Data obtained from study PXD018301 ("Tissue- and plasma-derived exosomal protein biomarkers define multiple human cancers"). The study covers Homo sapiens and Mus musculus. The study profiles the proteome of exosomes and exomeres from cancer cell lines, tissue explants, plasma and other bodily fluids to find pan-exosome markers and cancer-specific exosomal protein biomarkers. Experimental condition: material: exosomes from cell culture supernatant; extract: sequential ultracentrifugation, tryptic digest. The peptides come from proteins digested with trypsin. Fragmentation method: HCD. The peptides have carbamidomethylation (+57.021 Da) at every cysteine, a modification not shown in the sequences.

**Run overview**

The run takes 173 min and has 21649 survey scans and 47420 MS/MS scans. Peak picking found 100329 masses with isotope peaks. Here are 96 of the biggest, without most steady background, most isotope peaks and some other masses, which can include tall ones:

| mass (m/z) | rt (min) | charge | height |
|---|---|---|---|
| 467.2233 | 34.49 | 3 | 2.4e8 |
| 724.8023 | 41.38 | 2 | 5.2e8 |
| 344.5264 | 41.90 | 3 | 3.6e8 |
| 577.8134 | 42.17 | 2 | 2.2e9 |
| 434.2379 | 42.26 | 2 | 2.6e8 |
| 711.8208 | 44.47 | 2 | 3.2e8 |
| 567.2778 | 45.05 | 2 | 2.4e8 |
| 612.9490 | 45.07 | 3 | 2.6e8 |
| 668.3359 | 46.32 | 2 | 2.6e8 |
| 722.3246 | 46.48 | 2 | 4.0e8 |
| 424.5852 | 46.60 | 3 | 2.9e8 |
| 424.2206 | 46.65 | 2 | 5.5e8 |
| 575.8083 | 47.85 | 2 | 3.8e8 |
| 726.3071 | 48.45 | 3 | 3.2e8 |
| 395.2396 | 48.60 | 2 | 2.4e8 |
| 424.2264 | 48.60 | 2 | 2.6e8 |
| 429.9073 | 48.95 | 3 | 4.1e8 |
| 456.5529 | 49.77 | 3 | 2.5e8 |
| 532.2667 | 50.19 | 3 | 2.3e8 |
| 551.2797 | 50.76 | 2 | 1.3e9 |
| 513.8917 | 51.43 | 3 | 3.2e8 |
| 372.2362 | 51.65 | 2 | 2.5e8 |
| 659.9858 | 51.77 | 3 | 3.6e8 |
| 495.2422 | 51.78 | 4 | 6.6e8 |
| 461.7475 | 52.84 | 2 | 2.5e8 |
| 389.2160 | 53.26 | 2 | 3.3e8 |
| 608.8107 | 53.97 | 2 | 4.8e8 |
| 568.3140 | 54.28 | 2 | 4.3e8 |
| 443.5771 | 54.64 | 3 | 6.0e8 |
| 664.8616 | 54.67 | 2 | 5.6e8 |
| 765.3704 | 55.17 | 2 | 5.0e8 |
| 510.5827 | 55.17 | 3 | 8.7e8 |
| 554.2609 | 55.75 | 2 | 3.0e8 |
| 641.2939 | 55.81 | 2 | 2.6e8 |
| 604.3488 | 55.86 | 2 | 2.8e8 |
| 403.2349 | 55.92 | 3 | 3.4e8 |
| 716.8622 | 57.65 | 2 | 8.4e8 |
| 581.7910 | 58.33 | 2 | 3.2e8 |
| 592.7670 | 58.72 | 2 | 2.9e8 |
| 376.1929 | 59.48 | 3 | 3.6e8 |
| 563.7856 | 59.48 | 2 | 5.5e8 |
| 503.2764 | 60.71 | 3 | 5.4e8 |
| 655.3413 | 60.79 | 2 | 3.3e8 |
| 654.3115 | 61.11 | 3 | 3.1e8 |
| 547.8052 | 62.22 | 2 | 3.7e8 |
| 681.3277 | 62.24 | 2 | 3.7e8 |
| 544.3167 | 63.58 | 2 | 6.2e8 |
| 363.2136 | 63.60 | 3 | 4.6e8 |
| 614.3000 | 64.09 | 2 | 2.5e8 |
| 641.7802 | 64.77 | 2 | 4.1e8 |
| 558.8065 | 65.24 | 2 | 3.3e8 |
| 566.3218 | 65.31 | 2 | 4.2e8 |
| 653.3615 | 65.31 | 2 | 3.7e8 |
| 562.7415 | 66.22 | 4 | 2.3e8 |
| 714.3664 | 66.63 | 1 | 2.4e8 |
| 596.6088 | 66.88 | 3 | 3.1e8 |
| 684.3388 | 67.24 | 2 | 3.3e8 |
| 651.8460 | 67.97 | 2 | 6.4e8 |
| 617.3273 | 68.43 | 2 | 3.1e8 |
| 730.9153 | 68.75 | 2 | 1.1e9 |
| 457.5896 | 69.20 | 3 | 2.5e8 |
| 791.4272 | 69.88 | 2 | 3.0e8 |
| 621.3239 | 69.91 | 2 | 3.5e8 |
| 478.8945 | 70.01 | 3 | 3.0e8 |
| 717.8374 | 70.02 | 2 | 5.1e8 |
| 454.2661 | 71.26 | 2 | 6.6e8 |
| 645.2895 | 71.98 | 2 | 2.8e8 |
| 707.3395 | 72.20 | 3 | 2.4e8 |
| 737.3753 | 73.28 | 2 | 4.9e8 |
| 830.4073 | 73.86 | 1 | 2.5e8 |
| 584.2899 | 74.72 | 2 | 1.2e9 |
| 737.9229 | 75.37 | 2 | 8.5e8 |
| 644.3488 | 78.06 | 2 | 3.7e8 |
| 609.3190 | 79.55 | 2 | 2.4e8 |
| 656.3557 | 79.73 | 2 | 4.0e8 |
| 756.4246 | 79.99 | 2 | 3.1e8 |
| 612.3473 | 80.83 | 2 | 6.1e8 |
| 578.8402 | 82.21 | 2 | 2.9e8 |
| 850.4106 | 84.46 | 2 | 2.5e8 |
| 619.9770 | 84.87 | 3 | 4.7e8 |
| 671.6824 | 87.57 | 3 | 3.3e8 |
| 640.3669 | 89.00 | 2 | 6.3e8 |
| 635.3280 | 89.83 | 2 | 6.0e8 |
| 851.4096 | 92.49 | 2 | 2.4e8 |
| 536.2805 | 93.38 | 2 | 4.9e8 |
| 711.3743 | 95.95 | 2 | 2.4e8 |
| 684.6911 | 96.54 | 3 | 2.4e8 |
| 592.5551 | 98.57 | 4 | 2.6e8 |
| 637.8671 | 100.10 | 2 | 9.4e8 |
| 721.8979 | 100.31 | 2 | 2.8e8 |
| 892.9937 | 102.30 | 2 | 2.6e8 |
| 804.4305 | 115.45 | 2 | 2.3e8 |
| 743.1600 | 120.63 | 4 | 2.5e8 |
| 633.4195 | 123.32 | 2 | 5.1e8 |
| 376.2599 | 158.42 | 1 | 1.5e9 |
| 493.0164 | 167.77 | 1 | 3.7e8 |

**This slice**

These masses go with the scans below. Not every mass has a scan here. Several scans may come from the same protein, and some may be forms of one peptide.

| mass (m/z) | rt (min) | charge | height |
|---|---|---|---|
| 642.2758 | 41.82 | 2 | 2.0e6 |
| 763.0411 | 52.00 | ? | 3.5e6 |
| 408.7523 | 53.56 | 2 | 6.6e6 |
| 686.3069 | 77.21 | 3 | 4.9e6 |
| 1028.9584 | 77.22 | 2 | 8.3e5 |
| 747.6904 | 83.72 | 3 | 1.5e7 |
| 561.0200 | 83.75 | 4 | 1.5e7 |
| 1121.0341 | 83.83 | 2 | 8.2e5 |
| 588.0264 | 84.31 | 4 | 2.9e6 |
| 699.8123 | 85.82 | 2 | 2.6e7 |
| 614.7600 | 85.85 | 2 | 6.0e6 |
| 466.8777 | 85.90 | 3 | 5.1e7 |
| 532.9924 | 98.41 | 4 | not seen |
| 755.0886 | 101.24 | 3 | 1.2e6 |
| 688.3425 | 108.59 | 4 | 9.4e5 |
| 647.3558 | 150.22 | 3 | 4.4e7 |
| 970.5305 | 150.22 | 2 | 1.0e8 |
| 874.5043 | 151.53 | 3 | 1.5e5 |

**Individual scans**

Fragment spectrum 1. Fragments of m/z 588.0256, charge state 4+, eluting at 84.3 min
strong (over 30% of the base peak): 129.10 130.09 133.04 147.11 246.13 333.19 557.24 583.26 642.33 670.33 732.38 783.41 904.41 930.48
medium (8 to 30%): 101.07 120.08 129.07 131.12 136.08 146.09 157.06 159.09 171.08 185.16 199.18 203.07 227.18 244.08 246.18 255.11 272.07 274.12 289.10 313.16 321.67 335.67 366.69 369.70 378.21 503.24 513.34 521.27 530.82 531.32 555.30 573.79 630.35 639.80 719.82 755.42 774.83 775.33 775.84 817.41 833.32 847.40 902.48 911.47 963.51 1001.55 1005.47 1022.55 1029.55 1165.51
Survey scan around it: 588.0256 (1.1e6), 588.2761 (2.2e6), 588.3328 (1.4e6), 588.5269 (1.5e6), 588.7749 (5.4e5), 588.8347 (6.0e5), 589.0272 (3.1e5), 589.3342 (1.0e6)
Hits:
- DNRGNLLQCICTGN[Deamidated]GRGEWK | 0.99
From: Fibronectin (FN1, P02751)
Labelled peaks: 101.07 Q immonium; 129.10 y1-H2O; 130.09 y1-NH3; 133.04 C(cam) immonium; 147.11 y1; 159.09 W immonium; 199.18 internal LL-CO; 227.18 internal LL; 246.13 internal CI-CO; 274.12 internal CI; 289.10 internal QC; 333.19 y2; 335.67 b6 2+; 366.69 y6 2+; 503.24 y9 2+; 557.24 b5; 583.26 y10 2+; 639.80 y11 2+; 642.33 a6; 670.33 b6; 719.82 y12 2+; 732.38 y6; 755.42 a7; 774.83 y13-H2O 2+; 775.33 y13-NH3 2+; 783.41 b7; 847.40 y7; 911.47 b8; 1005.47 y9; 1165.51 y10

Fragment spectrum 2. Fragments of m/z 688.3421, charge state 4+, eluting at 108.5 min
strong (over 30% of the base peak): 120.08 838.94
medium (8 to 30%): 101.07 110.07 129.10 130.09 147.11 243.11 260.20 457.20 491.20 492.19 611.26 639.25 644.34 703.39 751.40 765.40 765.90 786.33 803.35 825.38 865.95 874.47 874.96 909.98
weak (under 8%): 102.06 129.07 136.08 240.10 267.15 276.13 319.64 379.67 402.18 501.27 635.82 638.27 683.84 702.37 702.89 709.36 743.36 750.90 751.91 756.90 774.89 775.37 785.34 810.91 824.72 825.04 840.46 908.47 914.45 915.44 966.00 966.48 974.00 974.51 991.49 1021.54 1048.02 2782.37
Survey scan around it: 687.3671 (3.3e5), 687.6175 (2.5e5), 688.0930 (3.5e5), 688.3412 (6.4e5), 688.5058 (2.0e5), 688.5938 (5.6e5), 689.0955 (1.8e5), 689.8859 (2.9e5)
Hits:
- QQDHFFQAAFLEERDAWVRDIK with an M+1 precursor | 0.85
From: Pleckstrin (PLEK, P08567)
Labelled peaks: 101.07 a1; 102.06 E immonium; 110.07 H immonium; 120.08 F immonium; 129.10 y1-H2O; 130.09 y1-NH3; 147.11 y1; 240.10 b2-NH3; 260.20 y2; 276.13 internal FQ; 319.64 b5-H2O 2+; 402.18 b6 2+; 457.20 b7-H2O 2+; 491.20 b4-H2O; 492.19 b4-NH3; 638.27 b5-H2O; 639.25 b5-NH3; 644.34 y10 2+; 683.84 prec-NH3 4+; 756.90 y12-NH3 2+; 765.40 y12 2+; 765.90 y12 2+ 13C; 785.34 b6-H2O; 786.33 b6-NH3; 803.35 b6; 838.94 y13 2+; 865.95 y14-NH3 2+; 874.47 y14 2+; 909.98 y15 2+; 974.00 y16 2+

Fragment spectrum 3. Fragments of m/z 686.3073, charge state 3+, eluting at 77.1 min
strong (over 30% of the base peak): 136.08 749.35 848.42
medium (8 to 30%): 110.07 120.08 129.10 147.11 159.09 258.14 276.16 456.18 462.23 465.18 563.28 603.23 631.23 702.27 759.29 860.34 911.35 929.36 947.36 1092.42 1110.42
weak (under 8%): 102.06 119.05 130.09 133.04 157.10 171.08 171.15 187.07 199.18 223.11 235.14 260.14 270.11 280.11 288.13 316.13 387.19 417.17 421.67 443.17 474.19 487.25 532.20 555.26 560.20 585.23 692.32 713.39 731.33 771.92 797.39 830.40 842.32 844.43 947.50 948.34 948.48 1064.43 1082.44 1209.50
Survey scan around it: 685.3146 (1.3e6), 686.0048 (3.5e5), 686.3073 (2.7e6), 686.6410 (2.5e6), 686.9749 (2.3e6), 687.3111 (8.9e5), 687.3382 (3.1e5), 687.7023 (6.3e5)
Hits:
- CFDHAAGTSYVVGETWEK | 0.99
From: Fibronectin (FN1, P02751)
Labelled peaks: 102.06 E immonium; 110.07 H immonium; 120.08 F immonium; 129.10 y1-H2O; 130.09 y1-NH3; 133.04 a1; 136.08 Y immonium; 147.11 y1; 157.10 internal VG; 159.09 W immonium; 187.07 internal GE; 223.11 y3-NH3 2+; 258.14 y2-H2O; 260.14 internal TW-CO; 276.16 y2; 280.11 a2; 288.13 internal TW; 316.13 internal WE; 387.19 internal VGET; 417.17 internal ETW; 421.67 b8-H2O 2+; 462.23 y3; 465.18 b9-H2O 2+; 474.19 b9 2+; 532.20 a4; 560.20 b4; 563.28 y4; 603.23 a5; 631.23 b5; 692.32 y5; 702.27 b6; 749.35 y6; 759.29 b7; 830.40 y7-H2O; 842.32 b8-H2O; 848.42 y7; 860.34 b8; 929.36 b9-H2O; 947.36 b9; 1082.44 a10; 1092.42 b10-H2O; 1110.42 b10; 1209.50 b11

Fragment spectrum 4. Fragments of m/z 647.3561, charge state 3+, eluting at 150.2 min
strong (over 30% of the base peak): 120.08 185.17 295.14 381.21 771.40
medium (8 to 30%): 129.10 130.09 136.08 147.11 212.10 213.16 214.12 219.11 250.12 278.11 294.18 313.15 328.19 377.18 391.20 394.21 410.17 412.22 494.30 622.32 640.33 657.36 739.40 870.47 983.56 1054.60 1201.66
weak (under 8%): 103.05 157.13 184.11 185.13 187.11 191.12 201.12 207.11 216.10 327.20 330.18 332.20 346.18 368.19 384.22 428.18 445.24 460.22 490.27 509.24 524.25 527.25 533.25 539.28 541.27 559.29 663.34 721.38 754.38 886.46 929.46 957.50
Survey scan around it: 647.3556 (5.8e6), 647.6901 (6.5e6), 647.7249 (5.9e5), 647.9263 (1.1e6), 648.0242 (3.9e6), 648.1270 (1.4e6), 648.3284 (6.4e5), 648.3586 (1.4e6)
Hits:
- VLDPNTVFALVNYISFK | 0.99
From: Alpha-1-antiproteinase (SERPINA1, P34955, Bos taurus), a common contaminant
Labelled peaks: 120.08 F immonium; 129.10 y1-H2O; 130.09 y1-NH3; 136.08 Y immonium; 147.11 y1; 157.13 internal AL-CO; 184.11 internal PN-CO; 185.13 internal AL; 185.17 a2; 191.12 internal FA-CO; 201.12 internal TV; 212.10 internal PN; 213.16 b2; 214.12 internal VN; 216.10 internal NT; 219.11 internal FA; 250.12 internal NY-CO; 278.11 internal NY; 294.18 y2; 295.14 internal PNT-H2O; 313.15 internal PNT; 327.20 internal LVN; 328.19 b3; 332.20 internal FAL; 377.18 internal VNY; 381.21 y3; 391.20 internal NYI; 412.22 internal PNTV; 428.18 internal DPNT; 490.27 internal LVNY; 494.30 y4; 539.28 b5; 559.29 internal PNTVF; 622.32 b6-H2O; 640.33 b6; 657.36 y5; 721.38 b7-H2O; 739.40 b7; 754.38 y6-NH3; 771.40 y6; 870.47 y7; 886.46 b8; 957.50 b9; 983.56 y8; 1054.60 y9; 1201.66 y10

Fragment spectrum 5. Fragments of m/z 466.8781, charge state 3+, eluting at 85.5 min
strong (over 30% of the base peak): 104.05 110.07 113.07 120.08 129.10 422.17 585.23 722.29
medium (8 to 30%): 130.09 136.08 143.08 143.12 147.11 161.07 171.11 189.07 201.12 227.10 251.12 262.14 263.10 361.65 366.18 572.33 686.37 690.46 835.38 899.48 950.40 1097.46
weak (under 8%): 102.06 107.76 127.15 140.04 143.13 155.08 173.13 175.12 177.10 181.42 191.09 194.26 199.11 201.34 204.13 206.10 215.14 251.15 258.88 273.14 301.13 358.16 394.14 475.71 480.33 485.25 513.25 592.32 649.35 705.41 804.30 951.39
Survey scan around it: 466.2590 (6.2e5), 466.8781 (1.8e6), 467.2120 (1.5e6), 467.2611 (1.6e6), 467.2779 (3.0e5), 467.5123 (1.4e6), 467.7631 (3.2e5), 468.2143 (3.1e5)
Hits:
- LGMFDLHYCDK | 0.99
From: Alpha-1-antiproteinase (SERPINA1, P34955, Bos taurus), a common contaminant
Labelled peaks: 104.05 M immonium; 110.07 H immonium; 120.08 F immonium; 129.10 y1-H2O; 130.09 y1-NH3; 136.08 Y immonium; 143.12 a2; 147.11 y1; 161.07 internal GM-CO; 171.11 b2; 189.07 internal GM; 262.14 y2; 263.10 internal FD; 273.14 internal HY-CO; 301.13 internal HY; 361.65 y5 2+; 366.18 internal DLH; 394.14 internal MFD; 422.17 y3; 475.71 y7 2+; 513.25 internal FDLH; 585.23 y4; 722.29 y5; 835.38 y6; 950.40 y7; 1097.46 y8

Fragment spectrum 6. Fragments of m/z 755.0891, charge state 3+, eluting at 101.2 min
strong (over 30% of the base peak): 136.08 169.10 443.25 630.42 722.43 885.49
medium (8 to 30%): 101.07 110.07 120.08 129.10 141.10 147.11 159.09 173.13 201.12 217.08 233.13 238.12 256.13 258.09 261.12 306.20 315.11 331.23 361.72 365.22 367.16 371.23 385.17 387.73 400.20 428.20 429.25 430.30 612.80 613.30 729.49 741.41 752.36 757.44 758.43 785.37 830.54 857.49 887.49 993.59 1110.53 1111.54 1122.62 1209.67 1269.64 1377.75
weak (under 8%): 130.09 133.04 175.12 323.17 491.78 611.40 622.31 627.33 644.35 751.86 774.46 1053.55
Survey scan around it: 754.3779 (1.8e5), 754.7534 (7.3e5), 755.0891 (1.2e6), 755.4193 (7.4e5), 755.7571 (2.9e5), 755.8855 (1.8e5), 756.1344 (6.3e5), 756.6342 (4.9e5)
Hits:
- YPLRNLQPASEYTVSLVAIK with an M+1 precursor | 0.99
From: Fibronectin (FN1, P02751)
Labelled peaks: 101.07 Q immonium; 129.10 y1-H2O; 130.09 y1-NH3; 136.08 Y immonium; 141.10 internal PA-CO; 147.11 y1; 169.10 internal PA; 173.13 internal TV-CO; 201.12 internal TV; 217.08 internal SE; 233.13 a2; 238.12 internal PAS-H2O; 256.13 internal PAS; 261.12 b2; 331.23 y3; 371.23 internal SLVA; 385.17 internal PASE; 430.30 y4; 443.25 b7 2+; 491.78 b8 2+; 627.33 b5-NH3; 630.42 y6; 644.35 b5; 722.43 internal PLRNLQ; 729.49 y7; 757.44 b6; 830.54 y8; 857.49 a7; 885.49 b7; 993.59 y9; 1122.62 y10; 1209.67 y11; 1269.64 b11; 1377.75 y13

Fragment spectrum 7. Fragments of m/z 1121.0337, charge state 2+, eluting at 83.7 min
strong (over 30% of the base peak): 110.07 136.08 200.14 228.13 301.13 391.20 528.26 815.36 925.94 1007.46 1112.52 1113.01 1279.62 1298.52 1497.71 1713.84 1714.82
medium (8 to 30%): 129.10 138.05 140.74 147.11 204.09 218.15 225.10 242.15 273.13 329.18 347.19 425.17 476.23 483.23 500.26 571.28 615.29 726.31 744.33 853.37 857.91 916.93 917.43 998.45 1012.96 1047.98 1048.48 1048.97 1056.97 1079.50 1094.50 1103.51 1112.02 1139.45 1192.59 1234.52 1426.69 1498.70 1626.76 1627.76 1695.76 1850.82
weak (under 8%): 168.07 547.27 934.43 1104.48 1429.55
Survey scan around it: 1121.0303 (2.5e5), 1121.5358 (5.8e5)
Hits:
- NLYHSEAFSINFRDAEEAK | 0.99
From: Alpha-1-antiproteinase (SERPINA1, P34955, Bos taurus), a common contaminant
Labelled peaks: 110.07 H immonium; 129.10 y1-H2O; 136.08 Y immonium; 147.11 y1; 200.14 a2; 218.15 y2; 225.10 internal HS; 228.13 b2; 273.13 internal YH-CO; 301.13 internal YH; 329.18 y3-H2O; 347.19 y3; 391.20 b3; 476.23 y4; 500.26 a4; 528.26 b4; 547.27 y5; 615.29 b5; 726.31 b6-H2O; 744.33 b6; 815.36 b7; 916.93 y16-H2O 2+; 917.43 y16-NH3 2+; 925.94 y16 2+; 998.45 y17-H2O 2+; 1007.46 y17 2+; 1047.98 b18 2+; 1079.50 y9; 1112.02 prec-H2O 2+; 1112.52 prec-NH3 2+; 1192.59 y10; 1279.62 y11; 1426.69 y12; 1497.71 y13; 1626.76 y14; 1627.76 y14 13C

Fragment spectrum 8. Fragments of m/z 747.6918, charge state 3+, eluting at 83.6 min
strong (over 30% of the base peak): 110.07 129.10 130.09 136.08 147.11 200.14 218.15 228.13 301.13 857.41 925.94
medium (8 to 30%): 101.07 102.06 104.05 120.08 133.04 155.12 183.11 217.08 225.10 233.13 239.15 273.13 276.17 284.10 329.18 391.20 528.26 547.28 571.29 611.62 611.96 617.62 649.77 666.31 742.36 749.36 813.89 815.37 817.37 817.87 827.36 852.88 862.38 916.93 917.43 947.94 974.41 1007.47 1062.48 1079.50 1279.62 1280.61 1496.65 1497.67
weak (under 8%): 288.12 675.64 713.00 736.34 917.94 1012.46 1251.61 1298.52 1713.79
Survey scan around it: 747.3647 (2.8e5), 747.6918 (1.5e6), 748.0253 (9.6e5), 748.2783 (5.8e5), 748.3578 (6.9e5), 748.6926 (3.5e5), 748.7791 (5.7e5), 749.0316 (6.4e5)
The same neutral mass as scan 7, at another charge and at about the same time. Recurring here: that scan's b7, y1, y2, y5, y9, y11, y16 2+ and y17 2+.
Hits:
- NLYHSEAFSINFRDAEEAK | 0.99
From: Alpha-1-antiproteinase (SERPINA1, P34955, Bos taurus), a common contaminant
Labelled peaks: 102.06 E immonium; 110.07 H immonium; 120.08 F immonium; 129.10 y1-H2O; 130.09 y1-NH3; 136.08 Y immonium; 147.11 y1; 200.14 a2; 217.08 internal SE; 218.15 y2; 225.10 internal HS; 228.13 b2; 273.13 internal YH-CO; 288.12 internal SEA; 301.13 internal YH; 329.18 y3-H2O; 391.20 b3; 528.26 b4; 547.28 y5; 617.62 y16 3+; 749.36 y13 2+; 813.89 y14 2+; 815.37 b7; 857.41 y15 2+; 916.93 y16-H2O 2+; 917.43 y16-NH3 2+; 925.94 y16 2+; 947.94 b16 2+; 1007.47 y17 2+; 1012.46 b17 2+; 1062.48 y9-NH3; 1079.50 y9; 1279.62 y11; 1713.79 y15

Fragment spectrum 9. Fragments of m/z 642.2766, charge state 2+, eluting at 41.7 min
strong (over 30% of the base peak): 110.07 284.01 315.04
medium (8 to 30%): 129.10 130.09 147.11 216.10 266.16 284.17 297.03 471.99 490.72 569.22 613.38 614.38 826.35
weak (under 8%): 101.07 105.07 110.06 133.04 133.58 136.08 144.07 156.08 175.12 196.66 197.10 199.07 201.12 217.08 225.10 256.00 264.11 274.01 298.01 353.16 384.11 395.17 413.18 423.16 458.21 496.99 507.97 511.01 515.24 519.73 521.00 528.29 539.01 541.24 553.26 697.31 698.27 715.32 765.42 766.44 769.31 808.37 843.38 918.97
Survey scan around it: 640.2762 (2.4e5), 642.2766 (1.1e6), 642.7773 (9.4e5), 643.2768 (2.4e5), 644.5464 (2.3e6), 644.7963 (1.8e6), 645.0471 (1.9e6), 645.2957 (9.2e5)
Hits:
- DTSHQEAACHK | 0.99
From: Alpha-1-antiproteinase (SERPINA1, P34955, Bos taurus), a common contaminant
Labelled peaks: 101.07 Q immonium; 110.07 H immonium; 129.10 y1-H2O; 130.09 y1-NH3; 133.04 C(cam) immonium; 147.11 y1; 199.07 b2-H2O; 217.08 b2; 266.16 y2-H2O; 284.17 y2; 395.17 internal HQE; 423.16 b4-H2O; 490.72 y8 2+; 515.24 y4; 697.31 y6-H2O; 698.27 b6; 715.32 y6; 769.31 b7; 826.35 y7-NH3; 843.38 y7

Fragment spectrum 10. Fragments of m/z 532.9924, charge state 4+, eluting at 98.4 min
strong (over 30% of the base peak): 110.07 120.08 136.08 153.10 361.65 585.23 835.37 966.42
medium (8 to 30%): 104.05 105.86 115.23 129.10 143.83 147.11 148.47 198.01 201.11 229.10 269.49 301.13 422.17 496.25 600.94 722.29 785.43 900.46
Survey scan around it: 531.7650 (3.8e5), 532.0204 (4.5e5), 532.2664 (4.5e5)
Hits:
- VPMMN[Deamidated]RLGMFDLHYCDK with an M+1 precursor | 0.85
From: Alpha-1-antiproteinase (SERPINA1, P34955, Bos taurus), a common contaminant
Labelled peaks: 104.05 M immonium; 110.07 H immonium; 120.08 F immonium; 129.10 y1-H2O; 136.08 Y immonium; 147.11 y1; 201.11 internal PM-CO; 229.10 internal PM; 301.13 internal HY; 361.65 y5 2+; 422.17 y3; 585.23 y4; 600.94 y14 3+; 722.29 y5; 835.37 y6; 900.46 b8; 966.42 y15 2+

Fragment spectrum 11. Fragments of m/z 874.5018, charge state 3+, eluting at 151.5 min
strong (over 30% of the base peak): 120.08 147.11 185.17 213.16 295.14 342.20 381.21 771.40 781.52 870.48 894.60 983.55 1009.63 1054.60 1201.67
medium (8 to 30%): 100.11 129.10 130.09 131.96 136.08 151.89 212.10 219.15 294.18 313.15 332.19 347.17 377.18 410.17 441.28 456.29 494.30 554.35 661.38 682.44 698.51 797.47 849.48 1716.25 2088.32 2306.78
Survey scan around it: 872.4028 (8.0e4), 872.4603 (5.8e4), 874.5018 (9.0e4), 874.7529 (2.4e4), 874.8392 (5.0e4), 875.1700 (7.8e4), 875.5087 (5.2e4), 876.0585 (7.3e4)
Compared with scan 4, this peptide measures about 681.44 Da heavier. Recurring here: scan 4's y2, y3, y4, y6, y7, y8, y9 and y10. Shifted by that mass: scan 4's b2 to 894.60 (b8 here), b3 to 1009.63 (b9 here).
Hits:
- IVELVKVLDPNTVFALVNYISFK | 0.99
From: Alpha-1-antiproteinase (SERPINA1, P34955, Bos taurus), a common contaminant
Labelled peaks: 120.08 F immonium; 129.10 y1-H2O; 130.09 y1-NH3; 136.08 Y immonium; 147.11 y1; 185.17 a2; 212.10 internal PN; 213.16 b2; 294.18 y2; 295.14 internal PNT-H2O; 313.15 internal PNT; 332.19 internal FAL; 342.20 b3; 377.18 internal VNY; 381.21 y3; 494.30 y4; 554.35 b5; 661.38 b12 2+; 682.44 b6; 771.40 y6; 781.52 b7; 870.48 y7; 894.60 b8; 983.55 y8; 1009.63 b9; 1054.60 y9; 1201.67 y10

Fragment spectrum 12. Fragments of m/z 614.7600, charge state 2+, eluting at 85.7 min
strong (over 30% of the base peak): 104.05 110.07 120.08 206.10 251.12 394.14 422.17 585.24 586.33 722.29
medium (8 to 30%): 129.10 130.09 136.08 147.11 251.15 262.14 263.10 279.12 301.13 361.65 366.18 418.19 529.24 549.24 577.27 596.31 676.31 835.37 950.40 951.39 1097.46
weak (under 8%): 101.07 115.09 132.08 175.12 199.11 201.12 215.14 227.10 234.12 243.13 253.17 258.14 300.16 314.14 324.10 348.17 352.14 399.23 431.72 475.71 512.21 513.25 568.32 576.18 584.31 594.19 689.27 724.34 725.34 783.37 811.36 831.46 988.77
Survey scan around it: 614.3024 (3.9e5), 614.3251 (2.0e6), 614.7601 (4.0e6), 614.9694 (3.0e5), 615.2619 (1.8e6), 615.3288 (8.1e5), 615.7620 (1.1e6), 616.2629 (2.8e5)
Relative to scan 5, this peptide measures about 170.11 Da lighter. Recurring here: scan 5's y3, y4, y5, y5 2+, y6, y7, y7 2+ and y8.
Hits:
- MFDLHYCDK | 0.99
From: Alpha-1-antiproteinase (SERPINA1, P34955, Bos taurus), a common contaminant
Labelled peaks: 104.05 M immonium; 110.07 H immonium; 120.08 F immonium; 129.10 y1-H2O; 130.09 y1-NH3; 136.08 Y immonium; 147.11 y1; 251.12 a2; 251.15 internal LH; 262.14 y2; 263.10 internal FD; 279.12 b2; 301.13 internal HY; 361.65 y5 2+; 366.18 internal DLH; 394.14 b3; 418.19 y6 2+; 422.17 y3; 475.71 y7 2+; 513.25 internal FDLH; 529.24 internal DLHY; 549.24 y8 2+; 576.18 internal HYCD; 585.24 y4; 722.29 y5; 835.37 y6; 950.40 y7; 1097.46 y8

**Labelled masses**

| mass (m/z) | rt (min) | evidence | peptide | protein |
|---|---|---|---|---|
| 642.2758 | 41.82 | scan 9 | DTSHQEAACHK | SERPINA1 of Bos taurus, a contaminant |
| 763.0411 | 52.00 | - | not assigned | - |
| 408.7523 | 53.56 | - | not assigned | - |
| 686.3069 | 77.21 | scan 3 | CFDHAAGTSYVVGETWEK | FN1 |
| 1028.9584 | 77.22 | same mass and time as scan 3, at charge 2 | CFDHAAGTSYVVGETWEK | FN1 |
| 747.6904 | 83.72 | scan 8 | NLYHSEAFSINFRDAEEAK | SERPINA1 of Bos taurus, a contaminant |
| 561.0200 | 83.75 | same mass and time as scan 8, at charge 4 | NLYHSEAFSINFRDAEEAK | SERPINA1 of Bos taurus, a contaminant |
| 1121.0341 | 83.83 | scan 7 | NLYHSEAFSINFRDAEEAK | SERPINA1 of Bos taurus, a contaminant |
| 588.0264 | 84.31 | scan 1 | DNRGNLLQCICTGN[Deamidated]GRGEWK | FN1 |
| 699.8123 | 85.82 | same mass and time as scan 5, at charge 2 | LGMFDLHYCDK | SERPINA1 of Bos taurus, a contaminant |
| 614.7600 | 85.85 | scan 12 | MFDLHYCDK | SERPINA1 of Bos taurus, a contaminant |
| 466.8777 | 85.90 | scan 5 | LGMFDLHYCDK | SERPINA1 of Bos taurus, a contaminant |
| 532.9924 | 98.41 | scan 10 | VPMMN[Deamidated]RLGMFDLHYCDK with an M+1 precursor | SERPINA1 of Bos taurus, a contaminant |
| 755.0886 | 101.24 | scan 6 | YPLRNLQPASEYTVSLVAIK with an M+1 precursor | FN1 |
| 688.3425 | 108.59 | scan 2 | QQDHFFQAAFLEERDAWVRDIK with an M+1 precursor | PLEK |
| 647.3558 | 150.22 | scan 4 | VLDPNTVFALVNYISFK | SERPINA1 of Bos taurus, a contaminant |
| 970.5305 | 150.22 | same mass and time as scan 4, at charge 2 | VLDPNTVFALVNYISFK | SERPINA1 of Bos taurus, a contaminant |
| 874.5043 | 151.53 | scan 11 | IVELVKVLDPNTVFALVNYISFK | SERPINA1 of Bos taurus, a contaminant |

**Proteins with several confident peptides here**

- Scans 1, 3 and 6: 3 peptides of Fibronectin (FN1, P02751). These scans cover residues 186-203, 250-269 and 1051-1070 of its 2477 residues.
- Scans 4, 5, 7, 8, 9, 10, 11 and 12: 7 peptides of Alpha-1-antiproteinase (SERPINA1, P34955, Bos taurus), a common contaminant. These scans cover residues 37-47, 158-176, 191-213 and 240-256 of its 416 residues.